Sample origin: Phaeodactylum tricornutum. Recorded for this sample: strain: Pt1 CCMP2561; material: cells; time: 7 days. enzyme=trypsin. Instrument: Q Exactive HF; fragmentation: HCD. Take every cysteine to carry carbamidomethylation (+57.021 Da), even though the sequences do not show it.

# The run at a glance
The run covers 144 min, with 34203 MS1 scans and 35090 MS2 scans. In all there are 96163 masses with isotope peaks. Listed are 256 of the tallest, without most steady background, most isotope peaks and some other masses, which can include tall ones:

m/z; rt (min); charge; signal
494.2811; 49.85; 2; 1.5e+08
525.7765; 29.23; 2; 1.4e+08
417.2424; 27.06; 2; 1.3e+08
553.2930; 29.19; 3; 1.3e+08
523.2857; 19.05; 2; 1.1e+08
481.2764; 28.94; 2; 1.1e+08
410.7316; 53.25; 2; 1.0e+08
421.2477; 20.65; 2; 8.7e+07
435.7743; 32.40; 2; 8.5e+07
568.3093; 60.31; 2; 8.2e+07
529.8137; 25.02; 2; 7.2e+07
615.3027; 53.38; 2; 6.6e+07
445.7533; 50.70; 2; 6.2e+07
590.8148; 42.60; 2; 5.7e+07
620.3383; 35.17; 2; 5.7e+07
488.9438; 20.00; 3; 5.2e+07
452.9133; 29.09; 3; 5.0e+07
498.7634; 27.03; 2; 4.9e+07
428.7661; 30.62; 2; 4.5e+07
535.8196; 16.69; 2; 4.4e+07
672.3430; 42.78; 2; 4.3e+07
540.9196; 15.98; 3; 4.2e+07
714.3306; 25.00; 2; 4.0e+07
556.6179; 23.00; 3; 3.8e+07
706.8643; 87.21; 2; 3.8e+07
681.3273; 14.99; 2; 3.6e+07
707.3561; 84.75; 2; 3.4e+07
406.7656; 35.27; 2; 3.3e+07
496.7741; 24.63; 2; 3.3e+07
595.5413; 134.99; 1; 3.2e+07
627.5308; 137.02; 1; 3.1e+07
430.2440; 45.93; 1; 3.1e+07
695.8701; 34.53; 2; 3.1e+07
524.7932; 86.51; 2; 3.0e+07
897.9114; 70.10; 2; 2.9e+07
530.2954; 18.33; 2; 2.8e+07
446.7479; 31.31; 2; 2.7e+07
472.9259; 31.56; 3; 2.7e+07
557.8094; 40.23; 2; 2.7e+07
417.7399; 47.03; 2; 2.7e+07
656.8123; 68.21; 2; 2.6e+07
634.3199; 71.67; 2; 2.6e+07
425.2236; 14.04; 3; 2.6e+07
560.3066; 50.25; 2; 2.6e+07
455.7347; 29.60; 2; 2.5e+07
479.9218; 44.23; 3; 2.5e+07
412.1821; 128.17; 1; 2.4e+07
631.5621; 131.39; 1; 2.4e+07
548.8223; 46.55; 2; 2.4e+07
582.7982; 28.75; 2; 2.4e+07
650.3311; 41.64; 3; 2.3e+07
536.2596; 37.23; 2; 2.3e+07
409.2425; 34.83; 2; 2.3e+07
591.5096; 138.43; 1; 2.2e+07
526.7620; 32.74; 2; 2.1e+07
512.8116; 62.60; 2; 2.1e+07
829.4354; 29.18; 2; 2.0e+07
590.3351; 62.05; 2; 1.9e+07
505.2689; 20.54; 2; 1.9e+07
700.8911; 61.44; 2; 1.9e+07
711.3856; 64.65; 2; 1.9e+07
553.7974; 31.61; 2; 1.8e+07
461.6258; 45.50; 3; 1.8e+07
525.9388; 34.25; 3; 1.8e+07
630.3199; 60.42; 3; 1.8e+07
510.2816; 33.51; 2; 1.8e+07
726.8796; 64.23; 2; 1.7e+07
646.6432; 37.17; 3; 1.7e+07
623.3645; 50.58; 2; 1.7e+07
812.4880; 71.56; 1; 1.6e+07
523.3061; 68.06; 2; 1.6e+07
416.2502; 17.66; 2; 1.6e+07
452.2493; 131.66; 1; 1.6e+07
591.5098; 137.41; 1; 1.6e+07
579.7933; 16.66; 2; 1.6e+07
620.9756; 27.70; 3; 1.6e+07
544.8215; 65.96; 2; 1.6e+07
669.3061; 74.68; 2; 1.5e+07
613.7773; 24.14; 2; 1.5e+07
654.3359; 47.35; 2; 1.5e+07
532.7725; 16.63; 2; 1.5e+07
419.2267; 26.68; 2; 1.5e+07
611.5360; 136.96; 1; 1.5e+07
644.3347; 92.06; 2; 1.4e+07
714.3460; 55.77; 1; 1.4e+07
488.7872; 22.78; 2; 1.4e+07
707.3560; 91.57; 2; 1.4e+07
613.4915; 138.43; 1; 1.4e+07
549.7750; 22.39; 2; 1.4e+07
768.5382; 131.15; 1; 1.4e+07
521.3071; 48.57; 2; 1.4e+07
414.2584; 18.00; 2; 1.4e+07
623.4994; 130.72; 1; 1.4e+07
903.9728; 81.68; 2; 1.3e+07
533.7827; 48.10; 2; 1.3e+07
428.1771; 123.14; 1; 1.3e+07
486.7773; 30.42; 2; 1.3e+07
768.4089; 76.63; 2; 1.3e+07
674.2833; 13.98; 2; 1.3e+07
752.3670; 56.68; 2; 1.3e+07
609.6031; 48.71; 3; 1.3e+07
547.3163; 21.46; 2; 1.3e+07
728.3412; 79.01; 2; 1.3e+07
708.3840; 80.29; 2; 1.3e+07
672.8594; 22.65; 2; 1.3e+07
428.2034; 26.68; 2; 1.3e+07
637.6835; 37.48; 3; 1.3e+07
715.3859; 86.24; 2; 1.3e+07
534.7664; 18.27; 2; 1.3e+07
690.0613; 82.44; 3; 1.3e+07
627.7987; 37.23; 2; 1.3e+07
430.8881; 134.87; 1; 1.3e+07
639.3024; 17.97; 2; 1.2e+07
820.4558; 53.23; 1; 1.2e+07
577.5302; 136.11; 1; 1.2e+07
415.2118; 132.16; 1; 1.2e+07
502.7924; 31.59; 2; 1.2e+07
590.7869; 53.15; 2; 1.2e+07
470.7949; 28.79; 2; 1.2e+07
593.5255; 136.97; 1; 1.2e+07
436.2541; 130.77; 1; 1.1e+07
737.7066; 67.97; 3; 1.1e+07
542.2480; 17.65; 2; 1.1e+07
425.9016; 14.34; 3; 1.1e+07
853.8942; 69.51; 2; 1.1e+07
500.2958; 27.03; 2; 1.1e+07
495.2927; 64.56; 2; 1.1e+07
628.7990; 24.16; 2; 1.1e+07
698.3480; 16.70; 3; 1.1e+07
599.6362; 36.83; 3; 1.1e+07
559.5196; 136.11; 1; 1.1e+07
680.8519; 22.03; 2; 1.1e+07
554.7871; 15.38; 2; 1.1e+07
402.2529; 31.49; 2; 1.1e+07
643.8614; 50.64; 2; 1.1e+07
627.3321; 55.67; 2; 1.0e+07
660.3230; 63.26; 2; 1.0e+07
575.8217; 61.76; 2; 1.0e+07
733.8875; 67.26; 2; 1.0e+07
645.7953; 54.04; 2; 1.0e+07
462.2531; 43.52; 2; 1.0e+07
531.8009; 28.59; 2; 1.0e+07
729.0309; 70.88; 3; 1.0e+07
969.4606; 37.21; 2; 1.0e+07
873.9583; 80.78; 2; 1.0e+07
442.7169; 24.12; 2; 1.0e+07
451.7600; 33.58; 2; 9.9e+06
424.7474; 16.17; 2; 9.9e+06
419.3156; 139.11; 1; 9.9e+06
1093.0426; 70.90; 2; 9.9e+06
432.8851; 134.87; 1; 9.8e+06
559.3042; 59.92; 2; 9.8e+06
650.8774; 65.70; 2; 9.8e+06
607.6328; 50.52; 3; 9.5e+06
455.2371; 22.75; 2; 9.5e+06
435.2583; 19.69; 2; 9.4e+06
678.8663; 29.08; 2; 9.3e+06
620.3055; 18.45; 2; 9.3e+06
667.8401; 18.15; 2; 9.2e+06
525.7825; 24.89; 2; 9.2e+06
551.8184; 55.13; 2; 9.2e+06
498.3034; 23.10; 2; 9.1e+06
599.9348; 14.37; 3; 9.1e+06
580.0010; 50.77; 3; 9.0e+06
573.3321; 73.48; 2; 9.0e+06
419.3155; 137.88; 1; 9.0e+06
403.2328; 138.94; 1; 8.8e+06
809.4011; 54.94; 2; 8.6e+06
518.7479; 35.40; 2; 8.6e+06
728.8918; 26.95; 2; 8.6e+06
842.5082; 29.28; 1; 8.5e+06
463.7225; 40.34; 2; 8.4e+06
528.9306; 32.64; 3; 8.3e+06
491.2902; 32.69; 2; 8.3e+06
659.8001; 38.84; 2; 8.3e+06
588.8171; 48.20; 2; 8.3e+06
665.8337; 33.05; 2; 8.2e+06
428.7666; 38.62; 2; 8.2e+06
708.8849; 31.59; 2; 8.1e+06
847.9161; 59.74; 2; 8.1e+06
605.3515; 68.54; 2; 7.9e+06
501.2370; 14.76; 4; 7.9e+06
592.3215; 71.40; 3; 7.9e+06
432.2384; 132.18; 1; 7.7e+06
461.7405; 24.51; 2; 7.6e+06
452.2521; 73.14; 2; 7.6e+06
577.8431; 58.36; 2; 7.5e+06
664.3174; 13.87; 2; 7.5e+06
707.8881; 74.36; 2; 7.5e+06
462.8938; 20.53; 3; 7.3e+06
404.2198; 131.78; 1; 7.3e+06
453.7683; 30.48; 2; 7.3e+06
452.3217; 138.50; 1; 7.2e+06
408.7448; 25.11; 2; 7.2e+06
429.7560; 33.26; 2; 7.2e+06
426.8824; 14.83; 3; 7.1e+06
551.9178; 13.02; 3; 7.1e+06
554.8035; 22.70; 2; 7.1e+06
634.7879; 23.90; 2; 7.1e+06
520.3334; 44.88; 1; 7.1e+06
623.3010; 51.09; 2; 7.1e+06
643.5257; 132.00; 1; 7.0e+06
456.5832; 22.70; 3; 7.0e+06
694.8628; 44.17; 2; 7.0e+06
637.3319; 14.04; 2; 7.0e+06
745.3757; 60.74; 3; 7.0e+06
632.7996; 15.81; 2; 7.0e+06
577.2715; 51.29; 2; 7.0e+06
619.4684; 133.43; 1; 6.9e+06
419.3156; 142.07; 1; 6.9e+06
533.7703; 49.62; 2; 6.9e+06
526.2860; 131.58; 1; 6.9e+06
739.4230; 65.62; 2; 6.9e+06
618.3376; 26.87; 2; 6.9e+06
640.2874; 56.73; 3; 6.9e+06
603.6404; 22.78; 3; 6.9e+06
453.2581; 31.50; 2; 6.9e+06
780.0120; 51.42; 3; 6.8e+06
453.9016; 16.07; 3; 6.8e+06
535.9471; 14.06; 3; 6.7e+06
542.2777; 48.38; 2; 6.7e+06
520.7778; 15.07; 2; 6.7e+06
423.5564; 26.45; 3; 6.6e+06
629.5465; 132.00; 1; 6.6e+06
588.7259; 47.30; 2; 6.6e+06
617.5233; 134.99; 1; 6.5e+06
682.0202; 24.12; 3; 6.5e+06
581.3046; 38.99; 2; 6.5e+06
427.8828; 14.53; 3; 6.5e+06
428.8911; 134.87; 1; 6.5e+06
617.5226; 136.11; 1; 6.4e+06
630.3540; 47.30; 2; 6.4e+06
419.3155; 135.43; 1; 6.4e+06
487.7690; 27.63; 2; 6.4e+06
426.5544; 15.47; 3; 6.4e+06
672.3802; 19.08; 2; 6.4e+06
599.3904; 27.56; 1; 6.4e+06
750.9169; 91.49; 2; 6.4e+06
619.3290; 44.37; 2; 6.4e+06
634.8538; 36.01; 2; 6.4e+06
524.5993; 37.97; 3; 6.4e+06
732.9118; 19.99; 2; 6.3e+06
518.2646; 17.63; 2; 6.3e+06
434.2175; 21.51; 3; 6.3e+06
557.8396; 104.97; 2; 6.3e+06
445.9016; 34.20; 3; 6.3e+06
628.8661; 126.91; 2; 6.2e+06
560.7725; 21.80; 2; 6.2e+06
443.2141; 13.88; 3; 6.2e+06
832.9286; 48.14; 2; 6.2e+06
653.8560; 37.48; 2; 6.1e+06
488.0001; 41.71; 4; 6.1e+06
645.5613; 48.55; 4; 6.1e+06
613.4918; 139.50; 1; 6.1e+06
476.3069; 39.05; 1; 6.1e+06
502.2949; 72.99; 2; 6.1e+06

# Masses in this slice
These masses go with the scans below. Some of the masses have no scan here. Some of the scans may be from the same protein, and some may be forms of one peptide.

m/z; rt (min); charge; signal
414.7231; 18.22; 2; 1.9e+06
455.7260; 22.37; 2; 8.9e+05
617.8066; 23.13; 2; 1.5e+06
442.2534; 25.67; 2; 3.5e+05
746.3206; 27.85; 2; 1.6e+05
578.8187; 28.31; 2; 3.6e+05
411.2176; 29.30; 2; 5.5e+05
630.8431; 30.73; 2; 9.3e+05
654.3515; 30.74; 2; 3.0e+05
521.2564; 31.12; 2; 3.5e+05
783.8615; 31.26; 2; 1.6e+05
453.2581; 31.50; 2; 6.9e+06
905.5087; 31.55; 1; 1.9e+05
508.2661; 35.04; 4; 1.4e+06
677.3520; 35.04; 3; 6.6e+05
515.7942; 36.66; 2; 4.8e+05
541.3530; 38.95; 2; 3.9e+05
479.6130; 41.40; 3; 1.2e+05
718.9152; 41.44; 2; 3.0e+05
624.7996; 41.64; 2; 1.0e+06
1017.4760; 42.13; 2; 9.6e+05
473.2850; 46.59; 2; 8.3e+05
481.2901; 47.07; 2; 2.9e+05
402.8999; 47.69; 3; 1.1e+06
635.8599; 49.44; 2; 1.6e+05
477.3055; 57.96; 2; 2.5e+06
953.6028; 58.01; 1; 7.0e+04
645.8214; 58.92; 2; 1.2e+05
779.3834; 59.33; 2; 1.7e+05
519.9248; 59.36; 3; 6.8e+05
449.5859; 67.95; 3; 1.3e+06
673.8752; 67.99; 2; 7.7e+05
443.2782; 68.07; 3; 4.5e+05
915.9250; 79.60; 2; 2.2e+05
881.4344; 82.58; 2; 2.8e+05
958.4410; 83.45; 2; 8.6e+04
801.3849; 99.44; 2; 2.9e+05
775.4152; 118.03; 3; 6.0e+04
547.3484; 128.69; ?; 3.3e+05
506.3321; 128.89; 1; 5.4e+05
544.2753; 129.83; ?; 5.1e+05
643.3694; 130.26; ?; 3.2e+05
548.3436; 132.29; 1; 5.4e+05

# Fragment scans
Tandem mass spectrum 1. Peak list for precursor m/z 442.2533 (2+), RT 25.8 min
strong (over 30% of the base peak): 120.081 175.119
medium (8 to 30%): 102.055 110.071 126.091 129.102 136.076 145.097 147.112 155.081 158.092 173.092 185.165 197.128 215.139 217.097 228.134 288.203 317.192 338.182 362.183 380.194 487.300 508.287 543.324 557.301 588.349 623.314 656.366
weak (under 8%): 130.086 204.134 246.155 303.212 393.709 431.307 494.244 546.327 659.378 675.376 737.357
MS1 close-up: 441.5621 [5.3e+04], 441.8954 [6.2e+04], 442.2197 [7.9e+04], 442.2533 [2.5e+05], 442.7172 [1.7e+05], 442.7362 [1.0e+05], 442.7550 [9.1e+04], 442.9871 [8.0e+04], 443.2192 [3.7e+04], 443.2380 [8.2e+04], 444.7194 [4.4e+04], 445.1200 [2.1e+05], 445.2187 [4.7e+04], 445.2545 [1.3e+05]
Fragment ions: y1 at 175.119; y2 at 288.203; y5 at 557.301; y6 at 656.366; b3 at 228.134; y1-NH3 at 158.092
ID: GAVVGPDLR
Reliability: 0.98
From: Glucose-methanol-choline oxidoreductase N-terminal domain-containing protein (PHATRDRAFT_1341, B7FSU6)

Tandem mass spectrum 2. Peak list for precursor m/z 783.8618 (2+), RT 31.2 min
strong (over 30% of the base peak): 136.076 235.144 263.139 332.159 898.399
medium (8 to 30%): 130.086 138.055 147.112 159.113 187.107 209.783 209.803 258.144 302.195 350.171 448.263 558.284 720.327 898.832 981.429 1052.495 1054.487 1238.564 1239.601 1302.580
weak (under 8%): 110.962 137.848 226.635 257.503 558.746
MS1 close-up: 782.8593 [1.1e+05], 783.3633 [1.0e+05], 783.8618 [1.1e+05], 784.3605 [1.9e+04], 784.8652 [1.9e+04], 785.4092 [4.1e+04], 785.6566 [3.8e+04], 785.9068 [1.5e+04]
Fragment ions: y1 at 147.112; y9 2+ at 558.746; y11 at 1302.580; b2 at 263.139; b3 at 350.171; y1-NH3 at 130.086; y5-NH3 at 558.284; b3-H2O at 332.159; a2 at 235.144; int(SV-CO) at 159.113; int(SV) at 187.107; int(SVA) at 258.144; immonium Y at 136.076
ID: VYSVAM[+15.9949]YCQNSVK selected as M+2
Reliability: 0.85
Other candidates: anything else (confidence 0.15)
From: Chalcone isomerase domain-containing protein (PTTT1_LOCUS25054, A0A8J9TMZ6)

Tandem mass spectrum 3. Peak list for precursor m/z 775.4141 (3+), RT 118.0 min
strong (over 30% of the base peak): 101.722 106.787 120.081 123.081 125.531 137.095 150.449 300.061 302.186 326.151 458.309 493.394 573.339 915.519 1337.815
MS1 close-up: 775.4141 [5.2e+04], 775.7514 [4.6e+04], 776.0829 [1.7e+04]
Fragment ions: y4 at 458.309; y5 at 573.339; y8 at 915.519; y12 at 1337.815; immonium F at 120.081
ID: M[+15.9949]PAFFETFPVILVDKDGIIR
Reliability: 0.60
Other candidates: anything else (confidence 0.40)
From: Photosystem II CP47 reaction center protein (psbB, A0A6B9XNA4), if the peptide is right

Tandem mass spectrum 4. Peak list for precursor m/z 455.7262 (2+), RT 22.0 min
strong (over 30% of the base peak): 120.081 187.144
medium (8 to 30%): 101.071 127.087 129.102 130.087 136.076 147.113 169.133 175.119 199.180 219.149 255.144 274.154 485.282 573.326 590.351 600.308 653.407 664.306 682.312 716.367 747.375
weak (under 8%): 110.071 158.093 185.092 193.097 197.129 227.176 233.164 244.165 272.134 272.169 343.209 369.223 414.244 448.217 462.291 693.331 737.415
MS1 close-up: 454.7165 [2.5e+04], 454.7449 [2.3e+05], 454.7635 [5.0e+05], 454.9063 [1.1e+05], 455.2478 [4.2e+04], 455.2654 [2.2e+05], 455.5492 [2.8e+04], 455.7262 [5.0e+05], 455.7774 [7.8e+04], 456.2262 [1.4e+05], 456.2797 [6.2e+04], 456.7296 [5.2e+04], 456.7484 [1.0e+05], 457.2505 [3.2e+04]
Fragment ions: y1 at 175.119; y5 at 664.306; y1-NH3 at 158.093; y2-NH3 at 272.134; y4-CH4SO at 485.282; y5-CH4SO at 600.308; y6-CH4SO at 747.375; a2 at 219.149; immonium F at 120.081
ID: VFDM[+15.9949]INR
Reliability: 0.90
From: RNA helicase (PHATR_25743, B5Y531)

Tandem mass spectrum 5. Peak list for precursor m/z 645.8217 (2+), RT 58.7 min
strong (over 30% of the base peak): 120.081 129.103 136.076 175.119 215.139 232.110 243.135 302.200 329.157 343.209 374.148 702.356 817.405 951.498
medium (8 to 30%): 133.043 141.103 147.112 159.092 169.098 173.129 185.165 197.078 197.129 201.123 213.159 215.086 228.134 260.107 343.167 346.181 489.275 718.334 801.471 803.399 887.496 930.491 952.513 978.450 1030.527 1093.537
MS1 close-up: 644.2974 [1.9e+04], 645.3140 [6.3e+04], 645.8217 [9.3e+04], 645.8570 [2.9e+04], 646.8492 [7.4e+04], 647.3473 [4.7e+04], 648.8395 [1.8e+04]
Fragment ions: y1 at 175.119; y3 at 343.209; y6 at 702.356; y7 at 803.399; y9 at 1030.527; b2 at 260.107; b3 at 374.148; y6-NH3 2+ at 343.167; a1 at 133.043; a2 at 232.110; immonium F at 120.081
ID: CVNLTPFDPAR selected as M+1
Reliability: 0.99
From: FAD dependent oxidoreductase domain-containing protein (PHATRDRAFT_44549, B7FUG9)

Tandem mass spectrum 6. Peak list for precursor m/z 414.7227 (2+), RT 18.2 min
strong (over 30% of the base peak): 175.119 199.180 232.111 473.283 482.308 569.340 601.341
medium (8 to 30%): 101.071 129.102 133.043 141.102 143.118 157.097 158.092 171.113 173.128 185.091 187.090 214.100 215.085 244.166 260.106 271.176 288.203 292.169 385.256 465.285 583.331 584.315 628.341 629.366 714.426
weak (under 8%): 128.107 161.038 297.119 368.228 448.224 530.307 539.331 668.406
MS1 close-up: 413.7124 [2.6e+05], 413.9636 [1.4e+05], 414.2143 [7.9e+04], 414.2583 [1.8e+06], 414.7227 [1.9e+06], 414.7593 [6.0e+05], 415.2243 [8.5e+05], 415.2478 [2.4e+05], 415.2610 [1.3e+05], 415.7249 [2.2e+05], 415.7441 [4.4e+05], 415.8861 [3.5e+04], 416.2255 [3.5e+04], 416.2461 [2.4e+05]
Fragment ions: y1 at 175.119; y2 at 288.203; y3 at 385.256; y4 at 482.308; y5 at 569.340; y6 at 668.406; b2 at 260.106; y1-NH3 at 158.092; y2-NH3 at 271.176; y3-NH3 at 368.228; y4-NH3 at 465.285; a1 at 133.043; a2 at 232.111; int(SP-CO) at 157.097; int(SP) at 185.091
ID: CVSPPLR
Reliability: 0.99
From: Chalcone isomerase domain-containing protein (PTTT1_LOCUS25054, A0A8J9TMZ6)

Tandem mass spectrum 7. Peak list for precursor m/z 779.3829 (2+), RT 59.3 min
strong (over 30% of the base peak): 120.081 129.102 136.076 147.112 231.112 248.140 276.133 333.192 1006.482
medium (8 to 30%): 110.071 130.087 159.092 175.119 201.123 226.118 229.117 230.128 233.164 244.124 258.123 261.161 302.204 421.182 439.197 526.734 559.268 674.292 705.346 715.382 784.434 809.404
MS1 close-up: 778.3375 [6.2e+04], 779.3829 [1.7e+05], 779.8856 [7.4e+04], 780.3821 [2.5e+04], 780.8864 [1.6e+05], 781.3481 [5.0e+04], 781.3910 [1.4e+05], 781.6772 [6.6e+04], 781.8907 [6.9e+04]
Fragment ions: y1 at 147.112; y2 at 333.192; y8 at 1006.482; b2 at 276.133; b3 at 439.197; y1-H2O at 129.102; y1-NH3 at 130.087; b2-H2O at 258.123; b3-H2O at 421.182; a2 at 248.140; int(IS) at 201.123; immonium F at 120.081; immonium Y at 136.076; immonium W at 159.092
ID: QFYISVDKEDWK
Reliability: 0.99
From: RNA helicase (PHATR_25743, B5Y531)

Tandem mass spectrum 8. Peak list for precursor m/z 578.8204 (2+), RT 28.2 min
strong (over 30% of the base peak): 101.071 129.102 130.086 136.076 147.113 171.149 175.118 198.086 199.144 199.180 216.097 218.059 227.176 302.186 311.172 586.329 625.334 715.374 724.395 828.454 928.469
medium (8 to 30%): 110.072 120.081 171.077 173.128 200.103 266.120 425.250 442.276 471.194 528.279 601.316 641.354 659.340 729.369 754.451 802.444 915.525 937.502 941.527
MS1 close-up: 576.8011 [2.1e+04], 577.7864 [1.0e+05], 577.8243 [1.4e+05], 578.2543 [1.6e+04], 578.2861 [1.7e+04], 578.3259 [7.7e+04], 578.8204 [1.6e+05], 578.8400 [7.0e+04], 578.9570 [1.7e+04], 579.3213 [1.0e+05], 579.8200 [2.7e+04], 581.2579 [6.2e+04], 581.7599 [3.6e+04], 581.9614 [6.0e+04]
Fragment ions: y1 at 175.118; y4 at 442.276; y6 at 586.329; y8 at 828.454; b2 at 216.097; y4-NH3 at 425.250; b2-H2O at 198.086; b3-H2O at 311.172; a1 at 101.071
ID: QSIIEGSPAVR
Reliability: 0.99
From: DUF547 domain-containing protein (PTTT1_LOCUS46932, A0A8J9SVM1)

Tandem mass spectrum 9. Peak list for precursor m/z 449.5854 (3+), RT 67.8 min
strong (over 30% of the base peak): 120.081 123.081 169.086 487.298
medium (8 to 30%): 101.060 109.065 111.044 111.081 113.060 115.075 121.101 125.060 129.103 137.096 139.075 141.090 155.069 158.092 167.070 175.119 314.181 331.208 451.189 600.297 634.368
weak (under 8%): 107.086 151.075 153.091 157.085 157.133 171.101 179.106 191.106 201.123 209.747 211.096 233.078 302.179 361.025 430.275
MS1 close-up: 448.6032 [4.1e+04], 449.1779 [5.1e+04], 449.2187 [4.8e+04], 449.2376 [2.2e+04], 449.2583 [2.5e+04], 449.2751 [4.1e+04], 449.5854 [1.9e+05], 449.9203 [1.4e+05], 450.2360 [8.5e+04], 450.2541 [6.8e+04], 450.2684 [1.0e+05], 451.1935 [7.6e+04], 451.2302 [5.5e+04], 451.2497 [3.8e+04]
Fragment ions: y1 at 175.119; y3 at 331.208; y4 at 430.275; y5 at 487.298; y6 at 634.368; b5 at 600.297; y1-NH3 at 158.092; y3-NH3 at 314.181; immonium F at 120.081
ID: KNDLEIFGVGVR
Reliability: 0.99
From: Chalcone isomerase domain-containing protein (PTTT1_LOCUS25054, A0A8J9TMZ6)

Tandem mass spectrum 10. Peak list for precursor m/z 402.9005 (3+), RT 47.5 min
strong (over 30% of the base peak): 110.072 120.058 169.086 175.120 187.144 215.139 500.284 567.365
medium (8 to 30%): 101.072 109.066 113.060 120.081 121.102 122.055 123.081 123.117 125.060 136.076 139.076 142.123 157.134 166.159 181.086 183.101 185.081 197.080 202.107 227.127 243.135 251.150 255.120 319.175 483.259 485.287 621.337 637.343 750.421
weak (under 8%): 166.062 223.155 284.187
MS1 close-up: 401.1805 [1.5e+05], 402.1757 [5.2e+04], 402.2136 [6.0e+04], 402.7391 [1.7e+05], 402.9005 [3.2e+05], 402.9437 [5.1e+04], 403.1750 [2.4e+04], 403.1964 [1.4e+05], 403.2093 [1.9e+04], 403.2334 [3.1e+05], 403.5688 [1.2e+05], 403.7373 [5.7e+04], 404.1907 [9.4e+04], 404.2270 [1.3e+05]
Fragment ions: y1 at 175.120; y4 at 500.284; y5 at 637.343; y5 2+ at 319.175; y6 at 750.421; b2 at 215.139; y4-NH3 at 483.259; a2 at 187.144; immonium H at 110.072
ID: TIEIIHPLDR
Reliability: 0.99
From: Aldehyde dehydrogenase (PHATRDRAFT_31906, B7FPN7)

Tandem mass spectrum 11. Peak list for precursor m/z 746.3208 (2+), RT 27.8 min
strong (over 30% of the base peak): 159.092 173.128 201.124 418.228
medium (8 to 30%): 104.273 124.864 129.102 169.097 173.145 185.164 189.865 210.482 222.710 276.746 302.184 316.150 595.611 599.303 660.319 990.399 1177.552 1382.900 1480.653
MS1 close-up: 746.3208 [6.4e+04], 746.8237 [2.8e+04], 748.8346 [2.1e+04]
Fragment ions: y4 at 418.228; y10 at 990.399; b2 at 201.124; b3 at 316.150; y1-H2O at 129.102; a2 at 173.128; immonium W at 159.092
ID: SLDWGGNDNDPSSK
Reliability: 0.90
From: AAA+ ATPase domain-containing protein (PHATRDRAFT_42728, B7FPB9)

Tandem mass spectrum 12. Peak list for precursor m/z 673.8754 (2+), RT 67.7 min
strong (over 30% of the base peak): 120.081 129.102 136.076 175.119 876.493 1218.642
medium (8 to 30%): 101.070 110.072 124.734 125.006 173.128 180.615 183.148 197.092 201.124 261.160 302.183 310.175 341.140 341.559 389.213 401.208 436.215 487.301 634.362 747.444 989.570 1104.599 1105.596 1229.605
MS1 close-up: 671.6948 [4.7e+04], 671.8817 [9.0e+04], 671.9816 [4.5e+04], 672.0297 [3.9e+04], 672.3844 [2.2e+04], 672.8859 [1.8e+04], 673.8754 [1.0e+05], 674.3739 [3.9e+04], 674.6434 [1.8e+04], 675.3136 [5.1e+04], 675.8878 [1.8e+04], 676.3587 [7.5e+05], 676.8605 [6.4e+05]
The same neutral mass as scan 9, in a different charge state and at about the same time. Recurring here: that scan's y1, y5 and y6.
Fragment ions: y1 at 175.119; y5 at 487.301; y6 at 634.362; y7 at 747.444; y8 at 876.493; y9 at 989.570; y10 at 1104.599; y11 at 1218.642; b3-NH3 at 341.140; int(IF) at 261.160; immonium F at 120.081; y10 isotope at 1105.596
ID: KNDLEIFGVGVR
Reliability: 0.99
From: Chalcone isomerase domain-containing protein (PTTT1_LOCUS25054, A0A8J9TMZ6)

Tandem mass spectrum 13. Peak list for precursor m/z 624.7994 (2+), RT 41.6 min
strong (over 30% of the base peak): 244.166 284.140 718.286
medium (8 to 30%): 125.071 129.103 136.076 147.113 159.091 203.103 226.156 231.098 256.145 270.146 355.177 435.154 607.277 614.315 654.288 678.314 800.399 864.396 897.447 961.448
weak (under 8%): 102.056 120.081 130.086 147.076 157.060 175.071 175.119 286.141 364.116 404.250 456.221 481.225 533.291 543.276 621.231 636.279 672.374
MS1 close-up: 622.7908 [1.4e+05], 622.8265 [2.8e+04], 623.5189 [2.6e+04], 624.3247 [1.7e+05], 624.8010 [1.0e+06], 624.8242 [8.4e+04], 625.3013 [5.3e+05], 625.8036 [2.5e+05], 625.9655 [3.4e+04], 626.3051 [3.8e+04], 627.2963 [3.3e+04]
Fragment ions: y1 at 147.113; y2 at 244.166; y5 at 607.277; y6 at 678.314; y7 at 864.396; y8 at 961.448; y8 2+ at 481.225; b2 at 175.071; y1-H2O at 129.103; y1-NH3 at 130.086; y2-H2O at 226.156; y5-CH4SO at 543.276; y6-CH4SO at 614.315; y7-CH4SO at 800.399; y8-CH4SO at 897.447; b2-H2O at 157.060; b3-H2O at 270.146; a2 at 147.076; int(PW-CO) at 256.145; int(PW) at 284.140; int(PWA) at 355.177; int(TM[+15.9949]D) at 364.116; int(ATM[+15.9949]D) at 435.154; int(PWAT) at 456.221; int(PWATM[+15.9949]D) at 718.286; immonium W at 159.091
ID: SSIPWATM[+15.9949]DPK
Reliability: 0.99
From: Aldehyde dehydrogenase (PHATRDRAFT_31906, B7FPN7)

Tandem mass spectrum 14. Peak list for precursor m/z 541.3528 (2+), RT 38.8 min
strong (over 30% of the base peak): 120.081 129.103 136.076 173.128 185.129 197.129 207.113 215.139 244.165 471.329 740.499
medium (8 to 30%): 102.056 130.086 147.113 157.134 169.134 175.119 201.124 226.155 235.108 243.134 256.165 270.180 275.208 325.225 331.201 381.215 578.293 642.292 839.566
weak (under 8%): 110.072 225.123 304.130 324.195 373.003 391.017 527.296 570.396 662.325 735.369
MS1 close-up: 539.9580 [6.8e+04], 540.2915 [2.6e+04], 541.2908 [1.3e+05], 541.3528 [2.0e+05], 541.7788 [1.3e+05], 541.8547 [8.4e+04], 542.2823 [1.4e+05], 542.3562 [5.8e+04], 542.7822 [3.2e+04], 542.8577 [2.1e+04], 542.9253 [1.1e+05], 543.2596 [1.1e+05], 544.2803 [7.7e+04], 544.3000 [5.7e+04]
Fragment ions: y1 at 147.113; y2 at 275.208; y4 at 471.329; y5 at 570.396; y7 at 740.499; y8 at 839.566; b2 at 243.134; y1-H2O at 129.103; y1-NH3 at 130.086; b2-H2O at 225.123; b3-H2O at 324.195; b4-H2O at 381.215; a1 at 102.056; a2 at 215.139; int(LVG) at 270.180; int(PVK) at 325.225
ID: ELVGLVPVKK
Reliability: 0.99
From: AAA+ ATPase domain-containing protein (PHATRDRAFT_42728, B7FPB9)

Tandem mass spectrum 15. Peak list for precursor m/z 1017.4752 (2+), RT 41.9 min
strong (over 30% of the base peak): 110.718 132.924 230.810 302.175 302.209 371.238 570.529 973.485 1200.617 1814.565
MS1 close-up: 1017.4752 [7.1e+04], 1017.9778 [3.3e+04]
Fragment ions: y3 at 371.238; y9 at 973.485; y12 at 1200.617
ID: YNQNADQGGIGWSGNTPVR
Reliability: 0.60
Other candidates: anything else (confidence 0.40)
From: Uncharacterized protein (PHATRDRAFT_50256, B7GDH0), if the peptide is right

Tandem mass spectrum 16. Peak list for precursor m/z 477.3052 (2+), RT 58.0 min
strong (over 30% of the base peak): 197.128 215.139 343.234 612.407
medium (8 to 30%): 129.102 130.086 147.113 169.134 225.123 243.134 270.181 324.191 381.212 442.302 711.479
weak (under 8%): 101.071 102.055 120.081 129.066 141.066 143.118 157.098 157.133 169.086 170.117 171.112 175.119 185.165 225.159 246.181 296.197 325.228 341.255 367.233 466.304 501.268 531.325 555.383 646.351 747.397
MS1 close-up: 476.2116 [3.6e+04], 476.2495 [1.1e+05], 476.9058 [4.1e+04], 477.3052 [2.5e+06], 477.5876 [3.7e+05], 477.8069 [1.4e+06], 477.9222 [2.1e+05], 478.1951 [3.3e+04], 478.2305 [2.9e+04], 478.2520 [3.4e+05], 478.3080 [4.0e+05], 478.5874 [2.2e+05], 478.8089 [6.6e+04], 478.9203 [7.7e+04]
Compared with scan 14, this peptide measures about 128.10 Da lighter. The peaks in common include that scan's b2 and y1. Moved by the same mass: scan 14's y4 to 343.234 (y3 here), y5 to 442.302 (y4 here), y7 to 612.407 (y6 here), y8 to 711.479 (y7 here).
Fragment ions: y1 at 147.113; y2 at 246.181; y3 at 343.234; y4 at 442.302; y5 at 555.383; y6 at 612.407; y7 at 711.479; b2 at 243.134; y1-H2O at 129.102; y1-NH3 at 130.086; b2-H2O at 225.123; b3-H2O at 324.191; b4-H2O at 381.212; a1 at 102.055; a2 at 215.139; int(GL-CO) at 143.118; int(VG) at 157.098; int(VP-CO) at 169.134; int(GL) at 171.112; int(VP) at 197.128; int(LVG) at 270.181; int(VPV) at 296.197; int(GLVP) at 367.233
ID: ELVGLVPVK
Reliability: 0.99
From: AAA+ ATPase domain-containing protein (PHATRDRAFT_42728, B7FPB9)

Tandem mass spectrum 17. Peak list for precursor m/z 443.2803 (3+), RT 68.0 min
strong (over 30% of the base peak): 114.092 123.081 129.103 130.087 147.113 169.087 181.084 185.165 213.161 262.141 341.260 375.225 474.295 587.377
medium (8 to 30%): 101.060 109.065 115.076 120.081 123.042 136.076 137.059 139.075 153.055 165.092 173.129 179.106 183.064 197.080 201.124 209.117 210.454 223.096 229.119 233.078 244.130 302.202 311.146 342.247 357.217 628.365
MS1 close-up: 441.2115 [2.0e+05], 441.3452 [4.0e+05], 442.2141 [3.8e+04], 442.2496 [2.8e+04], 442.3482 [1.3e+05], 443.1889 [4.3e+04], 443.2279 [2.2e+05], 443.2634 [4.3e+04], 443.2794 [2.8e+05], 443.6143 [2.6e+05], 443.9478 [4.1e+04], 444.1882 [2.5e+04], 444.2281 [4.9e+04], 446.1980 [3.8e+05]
Fragment ions: y1 at 147.113; y2 at 262.141; y3 at 375.225; y4 at 474.295; y5 at 587.377; b3 at 357.217; b6 at 628.365; y1-H2O at 129.103; y1-NH3 at 130.087; y2-H2O at 244.130
ID: VKEIASLLVLDK
Reliability: 0.99
From: AAA+ ATPase domain-containing protein (PHATRDRAFT_42728, B7FPB9)

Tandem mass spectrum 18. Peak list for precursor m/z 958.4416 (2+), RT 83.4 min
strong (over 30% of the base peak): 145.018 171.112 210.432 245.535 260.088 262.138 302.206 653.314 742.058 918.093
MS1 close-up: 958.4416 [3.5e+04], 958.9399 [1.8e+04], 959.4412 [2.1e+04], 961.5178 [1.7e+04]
Fragment ions: y2 at 262.138; y5 at 653.314; b2 at 171.112; int(SDG) at 260.088
ID: VASDGLGAAFCDVYLDDK
Reliability: 0.60
Other candidates: anything else (confidence 0.40)
From: Chalcone isomerase domain-containing protein (PTTT1_LOCUS25054, A0A8J9TMZ6), if the peptide is right

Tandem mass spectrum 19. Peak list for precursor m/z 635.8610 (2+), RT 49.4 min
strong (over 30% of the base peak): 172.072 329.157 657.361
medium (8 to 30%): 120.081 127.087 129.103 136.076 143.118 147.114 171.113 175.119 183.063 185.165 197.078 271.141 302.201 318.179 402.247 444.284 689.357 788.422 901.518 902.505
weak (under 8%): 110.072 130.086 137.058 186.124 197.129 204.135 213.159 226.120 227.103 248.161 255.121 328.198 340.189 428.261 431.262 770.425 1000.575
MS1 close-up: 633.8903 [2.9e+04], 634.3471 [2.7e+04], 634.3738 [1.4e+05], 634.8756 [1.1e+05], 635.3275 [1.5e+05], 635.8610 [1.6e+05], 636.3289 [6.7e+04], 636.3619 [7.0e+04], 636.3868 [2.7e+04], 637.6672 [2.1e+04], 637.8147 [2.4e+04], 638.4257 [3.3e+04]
Fragment ions: y1 at 175.119; y4 at 402.247; y7 at 689.357; y8 at 788.422; y9 at 901.518; y10 at 1000.575; b2 at 172.072; b3 at 271.141; y8-H2O at 770.425
ID: GNVVLVATDVAGR
Reliability: 0.99
From: RNA helicase (PTTT1_LOCUS9386, A0A8J9S1R7)

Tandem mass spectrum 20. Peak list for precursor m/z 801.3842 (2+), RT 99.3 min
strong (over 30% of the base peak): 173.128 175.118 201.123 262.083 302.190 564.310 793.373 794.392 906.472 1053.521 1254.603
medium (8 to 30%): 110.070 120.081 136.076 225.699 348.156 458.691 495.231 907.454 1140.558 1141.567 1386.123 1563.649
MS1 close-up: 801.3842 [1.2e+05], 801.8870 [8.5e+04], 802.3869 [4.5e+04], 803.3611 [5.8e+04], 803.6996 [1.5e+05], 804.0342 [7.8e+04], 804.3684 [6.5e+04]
Fragment ions: y1 at 175.118; y4 at 564.310; y6 at 793.373; y7 at 906.472; y8 at 1053.521; y9 at 1140.558; y10 at 1254.603; b2 at 201.123; b3 at 348.156; a2 at 173.128; int(M[+15.9949]N) at 262.083; immonium F at 120.081; y9 isotope at 1141.567
ID: SIM[+15.9949]NSFINDIFER
Reliability: 0.99
From: Histone H2B (PTTT1_LOCUS53514, A0A8J9X8R4)

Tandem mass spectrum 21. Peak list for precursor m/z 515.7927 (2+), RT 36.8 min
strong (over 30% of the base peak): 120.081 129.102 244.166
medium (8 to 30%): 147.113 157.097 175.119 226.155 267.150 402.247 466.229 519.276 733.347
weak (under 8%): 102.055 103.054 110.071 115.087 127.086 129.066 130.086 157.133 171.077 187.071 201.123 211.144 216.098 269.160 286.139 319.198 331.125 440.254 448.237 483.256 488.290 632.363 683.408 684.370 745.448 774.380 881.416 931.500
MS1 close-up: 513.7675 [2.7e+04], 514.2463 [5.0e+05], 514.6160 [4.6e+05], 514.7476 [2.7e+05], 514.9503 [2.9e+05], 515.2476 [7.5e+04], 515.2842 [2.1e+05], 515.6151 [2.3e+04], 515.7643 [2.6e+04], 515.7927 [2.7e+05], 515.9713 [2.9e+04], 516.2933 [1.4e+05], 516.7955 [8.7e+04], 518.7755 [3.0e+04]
Fragment ions: y1 at 147.113; y3 at 319.198; y4 at 448.237; y5 at 519.276; y6 at 632.363; y7 at 745.448; y9 at 931.500; b2 at 157.097; b3 at 286.139; y1-NH3 at 130.086; a2 at 129.102; immonium E at 102.055
ID: VGELLAEATK
Reliability: 0.99
From: Aldehyde dehydrogenase (PHATRDRAFT_31906, B7FPN7)

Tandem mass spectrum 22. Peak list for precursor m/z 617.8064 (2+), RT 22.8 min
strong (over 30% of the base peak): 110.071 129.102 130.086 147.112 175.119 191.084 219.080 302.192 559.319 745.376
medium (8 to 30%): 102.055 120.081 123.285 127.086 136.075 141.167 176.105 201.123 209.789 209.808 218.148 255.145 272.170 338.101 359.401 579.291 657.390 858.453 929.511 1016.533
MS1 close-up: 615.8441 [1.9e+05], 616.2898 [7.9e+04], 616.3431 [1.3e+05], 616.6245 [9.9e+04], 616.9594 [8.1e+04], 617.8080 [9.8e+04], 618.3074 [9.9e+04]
Fragment ions: y1 at 175.119; y2 at 272.170; y5 at 559.319; y7 at 745.376; y8 at 858.453; y9 at 929.511; y10 at 1016.533; b2 at 219.080; y2-NH3 at 255.145; a2 at 191.084
ID: M[+15.9949]ASAIADSVTPR
Reliability: 0.99
From: Chalcone isomerase domain-containing protein (PTTT1_LOCUS25054, A0A8J9TMZ6)

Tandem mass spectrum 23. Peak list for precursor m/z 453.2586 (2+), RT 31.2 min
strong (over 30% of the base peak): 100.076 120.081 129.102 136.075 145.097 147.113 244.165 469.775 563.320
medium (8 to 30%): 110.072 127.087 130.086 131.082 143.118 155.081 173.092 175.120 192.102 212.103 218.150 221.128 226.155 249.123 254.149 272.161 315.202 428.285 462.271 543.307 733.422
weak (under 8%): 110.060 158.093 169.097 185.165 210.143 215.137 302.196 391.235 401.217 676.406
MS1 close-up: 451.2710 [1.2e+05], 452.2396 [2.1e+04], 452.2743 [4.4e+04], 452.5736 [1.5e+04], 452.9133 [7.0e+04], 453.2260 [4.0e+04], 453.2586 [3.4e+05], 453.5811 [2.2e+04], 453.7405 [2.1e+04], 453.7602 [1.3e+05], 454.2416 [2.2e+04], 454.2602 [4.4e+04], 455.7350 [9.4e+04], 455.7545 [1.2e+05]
Fragment ions: y1 at 147.113; y2 at 244.165; y3 at 315.202; y4 at 462.271; y5 at 563.320; y6 at 676.406; y7 at 733.422; b2 at 173.092; y1-H2O at 129.102; y1-NH3 at 130.086; y2-H2O at 226.155; b2-H2O at 155.081; b3-H2O at 212.103; a2 at 145.097; int(AP) at 169.097; int(IT) at 215.137; int(TF-CO) at 221.128; int(TF) at 249.123; int(TGI-H2O) at 254.149; int(TGI) at 272.161; immonium F at 120.081
ID: ATGITFAPK
Reliability: 0.99
From: Chalcone isomerase domain-containing protein (PTTT1_LOCUS25054, A0A8J9TMZ6)

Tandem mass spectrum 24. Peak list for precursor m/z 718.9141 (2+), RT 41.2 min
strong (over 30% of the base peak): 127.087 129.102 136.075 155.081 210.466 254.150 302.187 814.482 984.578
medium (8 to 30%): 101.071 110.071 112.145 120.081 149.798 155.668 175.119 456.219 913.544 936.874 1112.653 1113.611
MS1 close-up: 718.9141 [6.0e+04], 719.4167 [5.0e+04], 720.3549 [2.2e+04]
Fragment ions: y1 at 175.119; y7 at 814.482; y8 at 913.544; y9 at 984.578; y10 at 1112.653; b2 at 155.081; b3 at 254.150; a2 at 127.087; immonium Q at 101.071
ID: GPVAQAVITQTPVR
Reliability: 0.99
From: Aldehyde dehydrogenase (PHATRDRAFT_31906, B7FPN7)

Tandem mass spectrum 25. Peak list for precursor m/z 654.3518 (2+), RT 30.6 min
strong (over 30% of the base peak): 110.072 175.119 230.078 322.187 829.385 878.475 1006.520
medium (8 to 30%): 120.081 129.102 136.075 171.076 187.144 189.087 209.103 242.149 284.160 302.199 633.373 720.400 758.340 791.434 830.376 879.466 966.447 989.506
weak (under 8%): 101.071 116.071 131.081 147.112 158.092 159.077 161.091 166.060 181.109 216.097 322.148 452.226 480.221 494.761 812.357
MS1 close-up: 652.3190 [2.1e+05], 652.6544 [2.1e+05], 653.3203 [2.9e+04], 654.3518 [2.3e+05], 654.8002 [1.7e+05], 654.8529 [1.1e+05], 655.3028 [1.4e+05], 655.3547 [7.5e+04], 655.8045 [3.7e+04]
Fragment ions: y1 at 175.119; y5 at 633.373; y6 at 720.400; y7 at 791.434; y8 at 878.475; y9 at 1006.520; b2 at 189.087; y1-NH3 at 158.092; y9-NH3 at 989.506; y9-H2O 2+ at 494.761; b2-H2O at 171.076; b3-H2O at 284.160; a2 at 161.091; immonium Q at 101.071; immonium Y at 136.075
ID: STIQSASPVYVR
Reliability: 0.99
From: Uncharacterized protein (PTTT1_LOCUS9340, A0A8J9S465)

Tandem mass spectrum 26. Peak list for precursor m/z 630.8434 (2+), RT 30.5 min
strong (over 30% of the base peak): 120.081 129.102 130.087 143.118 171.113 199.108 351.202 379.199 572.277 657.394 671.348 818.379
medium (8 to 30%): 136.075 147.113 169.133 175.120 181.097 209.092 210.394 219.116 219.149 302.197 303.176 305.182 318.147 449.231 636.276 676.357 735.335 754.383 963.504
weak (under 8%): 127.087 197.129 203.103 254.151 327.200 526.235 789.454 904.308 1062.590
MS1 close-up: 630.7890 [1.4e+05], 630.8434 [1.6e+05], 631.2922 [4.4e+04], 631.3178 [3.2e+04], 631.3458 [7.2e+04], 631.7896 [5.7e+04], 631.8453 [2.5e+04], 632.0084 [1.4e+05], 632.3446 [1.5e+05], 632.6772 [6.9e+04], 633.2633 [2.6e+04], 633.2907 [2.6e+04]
Fragment ions: y1 at 147.113; y4 at 449.231; y7 at 676.357; y8 at 789.454; y10 at 963.504; y11 at 1062.590; b2 at 199.108; y1-H2O at 129.102; y1-NH3 at 130.087; b2-H2O at 181.097; a2 at 171.113
ID: TPVSSLGGLQSSK
Reliability: 0.99
From: Uncharacterized protein (PHATRDRAFT_43598, B7FSS6)

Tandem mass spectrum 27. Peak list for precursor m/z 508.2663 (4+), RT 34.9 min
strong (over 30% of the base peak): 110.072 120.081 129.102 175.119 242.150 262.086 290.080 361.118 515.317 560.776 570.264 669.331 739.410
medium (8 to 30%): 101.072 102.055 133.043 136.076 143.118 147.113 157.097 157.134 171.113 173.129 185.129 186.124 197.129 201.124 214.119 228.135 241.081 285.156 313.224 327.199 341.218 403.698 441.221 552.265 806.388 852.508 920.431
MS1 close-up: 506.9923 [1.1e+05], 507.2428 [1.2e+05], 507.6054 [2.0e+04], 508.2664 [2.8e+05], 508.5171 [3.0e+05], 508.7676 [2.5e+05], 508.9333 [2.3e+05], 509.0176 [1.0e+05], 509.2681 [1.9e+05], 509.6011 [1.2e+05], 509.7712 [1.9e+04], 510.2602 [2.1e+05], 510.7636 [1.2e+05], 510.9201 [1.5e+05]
Fragment ions: y1 at 175.119; y3 at 441.221; y4 at 570.264; y5 at 669.331; y6 at 806.388; y6 2+ at 403.698; y7 at 920.431; y9 2+ at 560.776; b2 at 185.129; b3 at 242.150; b4 at 341.218; y9-NH3 2+ at 552.265; a2 at 157.134; a4 at 313.224; int(VGG) at 214.119; int(AGV) at 228.135; immonium Q at 101.072; immonium E at 102.055; immonium H at 110.072
ID: IAGVVGGQEVSLNHVEHER
Reliability: 0.99
From: DUF547 domain-containing protein (PTTT1_LOCUS46932, A0A8J9SVM1)

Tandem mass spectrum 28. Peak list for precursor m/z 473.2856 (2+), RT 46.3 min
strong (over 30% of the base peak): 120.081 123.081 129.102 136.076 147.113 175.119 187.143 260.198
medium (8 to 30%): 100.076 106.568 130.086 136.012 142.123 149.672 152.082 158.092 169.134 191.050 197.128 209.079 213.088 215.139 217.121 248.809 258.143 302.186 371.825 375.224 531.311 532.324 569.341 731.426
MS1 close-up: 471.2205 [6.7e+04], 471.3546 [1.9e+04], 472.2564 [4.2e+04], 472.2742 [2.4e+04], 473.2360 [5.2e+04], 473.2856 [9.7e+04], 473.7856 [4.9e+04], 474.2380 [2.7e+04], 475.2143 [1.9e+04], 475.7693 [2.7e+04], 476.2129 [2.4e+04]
Fragment ions: y1 at 147.113; y2 at 260.198; y3 at 375.224; y5 at 531.311; y7 at 731.426; b2 at 215.139; y1-H2O at 129.102; y1-NH3 at 130.086; b2-H2O at 197.128; a2 at 187.143; int(SLG) at 258.143
ID: LTSLGVDLK
Reliability: 0.99
From: non-specific serine/threonine protein kinase (chk2, B7FUM9)

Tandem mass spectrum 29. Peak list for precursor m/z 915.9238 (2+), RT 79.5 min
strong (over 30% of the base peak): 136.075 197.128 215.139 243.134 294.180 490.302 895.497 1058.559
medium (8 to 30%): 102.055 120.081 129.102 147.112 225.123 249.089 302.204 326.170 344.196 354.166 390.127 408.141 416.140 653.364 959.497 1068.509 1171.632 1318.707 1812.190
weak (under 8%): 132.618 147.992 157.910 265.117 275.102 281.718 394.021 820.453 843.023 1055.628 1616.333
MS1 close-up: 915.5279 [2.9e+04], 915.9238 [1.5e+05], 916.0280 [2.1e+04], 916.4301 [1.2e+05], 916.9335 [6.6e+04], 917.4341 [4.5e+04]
Fragment ions: y1 at 147.112; y2 at 294.180; y4 at 490.302; y5 at 653.364; y9 at 1068.509; b2 at 243.134; y1-H2O at 129.102; b2-H2O at 225.123; b3-H2O at 354.166; a1 at 102.055; a2 at 215.139; int(PV) at 197.128; int(PVF) at 344.196; int(EYD-H2O) at 390.127; int(EYD) at 408.141; int(DDNA) at 416.140; immonium F at 120.081; immonium Y at 136.075
ID: ELEYDIDDNAYPVFK
Reliability: 0.90
From: AAA+ ATPase domain-containing protein (PHATRDRAFT_42728, B7FPB9)

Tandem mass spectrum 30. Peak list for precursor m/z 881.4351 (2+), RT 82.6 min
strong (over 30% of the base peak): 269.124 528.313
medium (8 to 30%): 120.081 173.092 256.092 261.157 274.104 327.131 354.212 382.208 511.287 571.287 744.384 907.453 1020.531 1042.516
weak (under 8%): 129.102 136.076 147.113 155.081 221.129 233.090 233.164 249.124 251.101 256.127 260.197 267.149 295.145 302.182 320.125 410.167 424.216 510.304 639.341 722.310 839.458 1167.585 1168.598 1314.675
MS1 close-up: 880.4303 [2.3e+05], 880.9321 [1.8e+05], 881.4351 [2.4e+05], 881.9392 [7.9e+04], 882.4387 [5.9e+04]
Fragment ions: y1 at 147.113; y3 at 261.157; y4 at 424.216; y5 at 571.287; y10 at 1042.516; b2 at 251.101; y1-H2O at 129.102; b2-H2O at 233.090; immonium F at 120.081; immonium Y at 136.076
ID: YSIEQVGVTVDFYGGK
Reliability: 0.90
From: Photosystem II CP47 reaction center protein (psbB, A0A6B9XNA4)

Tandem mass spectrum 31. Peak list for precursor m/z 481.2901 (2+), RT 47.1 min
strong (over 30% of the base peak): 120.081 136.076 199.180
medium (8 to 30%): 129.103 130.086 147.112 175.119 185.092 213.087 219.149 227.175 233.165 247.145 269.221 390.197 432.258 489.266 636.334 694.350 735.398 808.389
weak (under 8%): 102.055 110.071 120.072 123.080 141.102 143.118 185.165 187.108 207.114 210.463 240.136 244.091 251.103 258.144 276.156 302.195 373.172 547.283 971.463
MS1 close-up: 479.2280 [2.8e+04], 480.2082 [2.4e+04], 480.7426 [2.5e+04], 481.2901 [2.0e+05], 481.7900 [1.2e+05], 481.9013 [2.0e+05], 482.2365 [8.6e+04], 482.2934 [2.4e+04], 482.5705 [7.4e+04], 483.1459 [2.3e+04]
Fragment ions: y1 at 147.112; y2 at 276.156; y3 at 390.197; y4 at 489.266; y5 at 636.334; y6 at 735.398; b2 at 227.175; y1-H2O at 129.103; y1-NH3 at 130.086; y2-H2O at 258.144; y3-NH3 at 373.172; a2 at 199.180; int(VF-CO) at 219.149; int(NE) at 244.091; int(VF) at 247.145; immonium E at 102.055; immonium F at 120.081
ID: IIVFVNEK
Reliability: 0.99
From: RNA helicase (PTTT1_LOCUS9386, A0A8J9S1R7)

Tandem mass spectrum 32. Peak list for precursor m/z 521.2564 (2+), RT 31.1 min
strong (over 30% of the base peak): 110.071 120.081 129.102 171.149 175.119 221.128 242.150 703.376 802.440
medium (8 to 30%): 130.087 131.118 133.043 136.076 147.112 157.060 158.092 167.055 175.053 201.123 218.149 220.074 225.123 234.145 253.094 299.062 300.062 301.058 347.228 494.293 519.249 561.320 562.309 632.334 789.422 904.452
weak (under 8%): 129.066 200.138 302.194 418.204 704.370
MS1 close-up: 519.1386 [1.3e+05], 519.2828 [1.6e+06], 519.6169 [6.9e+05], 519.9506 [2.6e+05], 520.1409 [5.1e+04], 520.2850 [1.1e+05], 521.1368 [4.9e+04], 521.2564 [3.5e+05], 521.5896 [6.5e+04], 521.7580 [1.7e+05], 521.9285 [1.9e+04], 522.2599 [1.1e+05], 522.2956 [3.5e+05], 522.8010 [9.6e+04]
Fragment ions: y1 at 147.112; y2 at 234.145; y3 at 347.228; y4 at 494.293; y1-H2O at 129.102; y1-NH3 at 130.087; a1 at 133.043; a2 at 220.074; immonium F at 120.081
ID: CSGATAFLSK
Reliability: 0.90
From: Glucose-methanol-choline oxidoreductase N-terminal domain-containing protein (PHATRDRAFT_1341, B7FSU6)

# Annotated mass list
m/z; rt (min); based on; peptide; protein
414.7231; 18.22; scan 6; CVSPPLR; Chalcone isomerase domain-containing protein (A0A8J9TMZ6)
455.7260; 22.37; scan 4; VFDM[+15.9949]INR; RNA helicase (B5Y531)
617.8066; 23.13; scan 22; M[+15.9949]ASAIADSVTPR; Chalcone isomerase domain-containing protein (A0A8J9TMZ6)
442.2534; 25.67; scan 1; GAVVGPDLR; Glucose-methanol-choline oxidoreductase N-terminal domain-containing protein (B7FSU6)
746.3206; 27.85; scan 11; SLDWGGNDNDPSSK; AAA+ ATPase domain-containing protein (B7FPB9)
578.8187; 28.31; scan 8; QSIIEGSPAVR; DUF547 domain-containing protein (A0A8J9SVM1)
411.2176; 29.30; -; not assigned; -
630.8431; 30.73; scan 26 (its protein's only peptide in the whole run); TPVSSLGGLQSSK; Uncharacterized protein (B7FSS6) (rests on one peptide)
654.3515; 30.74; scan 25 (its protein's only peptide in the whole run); STIQSASPVYVR; Uncharacterized protein (A0A8J9S465) (rests on one peptide)
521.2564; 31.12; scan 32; CSGATAFLSK; Glucose-methanol-choline oxidoreductase N-terminal domain-containing protein (B7FSU6)
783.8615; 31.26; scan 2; VYSVAM[+15.9949]YCQNSVK selected as M+2; Chalcone isomerase domain-containing protein (A0A8J9TMZ6)
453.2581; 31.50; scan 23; ATGITFAPK; Chalcone isomerase domain-containing protein (A0A8J9TMZ6)
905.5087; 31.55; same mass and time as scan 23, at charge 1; ATGITFAPK; Chalcone isomerase domain-containing protein (A0A8J9TMZ6)
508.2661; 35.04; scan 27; IAGVVGGQEVSLNHVEHER; DUF547 domain-containing protein (A0A8J9SVM1)
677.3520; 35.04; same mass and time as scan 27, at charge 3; IAGVVGGQEVSLNHVEHER; DUF547 domain-containing protein (A0A8J9SVM1)
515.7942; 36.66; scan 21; VGELLAEATK; Aldehyde dehydrogenase (B7FPN7)
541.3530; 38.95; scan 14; ELVGLVPVKK; AAA+ ATPase domain-containing protein (B7FPB9)
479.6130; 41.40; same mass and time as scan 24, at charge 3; GPVAQAVITQTPVR; Aldehyde dehydrogenase (B7FPN7)
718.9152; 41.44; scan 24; GPVAQAVITQTPVR; Aldehyde dehydrogenase (B7FPN7)
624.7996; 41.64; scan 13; SSIPWATM[+15.9949]DPK; Aldehyde dehydrogenase (B7FPN7)
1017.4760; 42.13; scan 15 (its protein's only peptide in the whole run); YNQNADQGGIGWSGNTPVR (uncertain); Uncharacterized protein (B7GDH0), if the peptide is right (rests on one peptide)
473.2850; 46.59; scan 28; LTSLGVDLK; chk2
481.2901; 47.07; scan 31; IIVFVNEK; RNA helicase (A0A8J9S1R7)
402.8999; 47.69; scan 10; TIEIIHPLDR; Aldehyde dehydrogenase (B7FPN7)
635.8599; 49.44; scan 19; GNVVLVATDVAGR; RNA helicase (A0A8J9S1R7)
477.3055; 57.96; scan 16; ELVGLVPVK; AAA+ ATPase domain-containing protein (B7FPB9)
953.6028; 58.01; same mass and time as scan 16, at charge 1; ELVGLVPVK; AAA+ ATPase domain-containing protein (B7FPB9)
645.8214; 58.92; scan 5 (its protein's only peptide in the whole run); CVNLTPFDPAR selected as M+1; FAD dependent oxidoreductase domain-containing protein (B7FUG9) (rests on one peptide)
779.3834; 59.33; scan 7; QFYISVDKEDWK; RNA helicase (B5Y531)
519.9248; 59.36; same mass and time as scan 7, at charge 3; QFYISVDKEDWK; RNA helicase (B5Y531)
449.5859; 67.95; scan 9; KNDLEIFGVGVR; Chalcone isomerase domain-containing protein (A0A8J9TMZ6)
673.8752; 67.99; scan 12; KNDLEIFGVGVR; Chalcone isomerase domain-containing protein (A0A8J9TMZ6)
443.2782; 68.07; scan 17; VKEIASLLVLDK; AAA+ ATPase domain-containing protein (B7FPB9)
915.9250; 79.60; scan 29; ELEYDIDDNAYPVFK; AAA+ ATPase domain-containing protein (B7FPB9)
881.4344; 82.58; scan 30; YSIEQVGVTVDFYGGK; psbB
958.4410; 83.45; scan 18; VASDGLGAAFCDVYLDDK (uncertain); Chalcone isomerase domain-containing protein (A0A8J9TMZ6), if the peptide is right
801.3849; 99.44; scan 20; SIM[+15.9949]NSFINDIFER; Histone H2B (A0A8J9X8R4)
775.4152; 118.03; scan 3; M[+15.9949]PAFFETFPVILVDKDGIIR (uncertain); psbB, if the peptide is right
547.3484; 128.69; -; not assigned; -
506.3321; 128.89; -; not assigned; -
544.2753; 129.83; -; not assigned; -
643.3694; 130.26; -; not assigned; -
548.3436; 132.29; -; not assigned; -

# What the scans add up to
- Scans 1 and 32: 2 peptides of Glucose-methanol-choline oxidoreductase N-terminal domain-containing protein (PHATRDRAFT_1341, B7FSU6). These scans cover residues 191-200 and 493-501 of its 540 residues.
- Scans 2, 6, 9, 12, 22 and 23: 5 peptides of Chalcone isomerase domain-containing protein (PTTT1_LOCUS25054, A0A8J9TMZ6). These scans cover residues 26-46, 53-65, 110-121 and 190-196 of its 206 residues. Scan 18 may belong here too.
- Scans 4 and 7: 2 peptides of RNA helicase (PHATR_25743, B5Y531). These scans cover residues 170-176 and 256-267 of its 414 residues.
- Scans 8 and 27: 2 peptides of DUF547 domain-containing protein (PTTT1_LOCUS46932, A0A8J9SVM1). These scans cover residues 149-167 and 272-282 of its 294 residues.
- Scans 10, 13, 21 and 24: 4 peptides of Aldehyde dehydrogenase (PHATRDRAFT_31906, B7FPN7). These scans cover residues 27-37, 62-71, 260-273 and 283-292 of its 551 residues.
- Scans 11, 14, 16, 17 and 29: 5 peptides of AAA+ ATPase domain-containing protein (PHATRDRAFT_42728, B7FPB9). These scans cover residues 139-152, 226-235, 237-248 and 413-427 of its 505 residues.
- Scans 19 and 31: 2 peptides of RNA helicase (PTTT1_LOCUS9386, A0A8J9S1R7). These scans cover residues 319-326 and 365-377 of its 462 residues.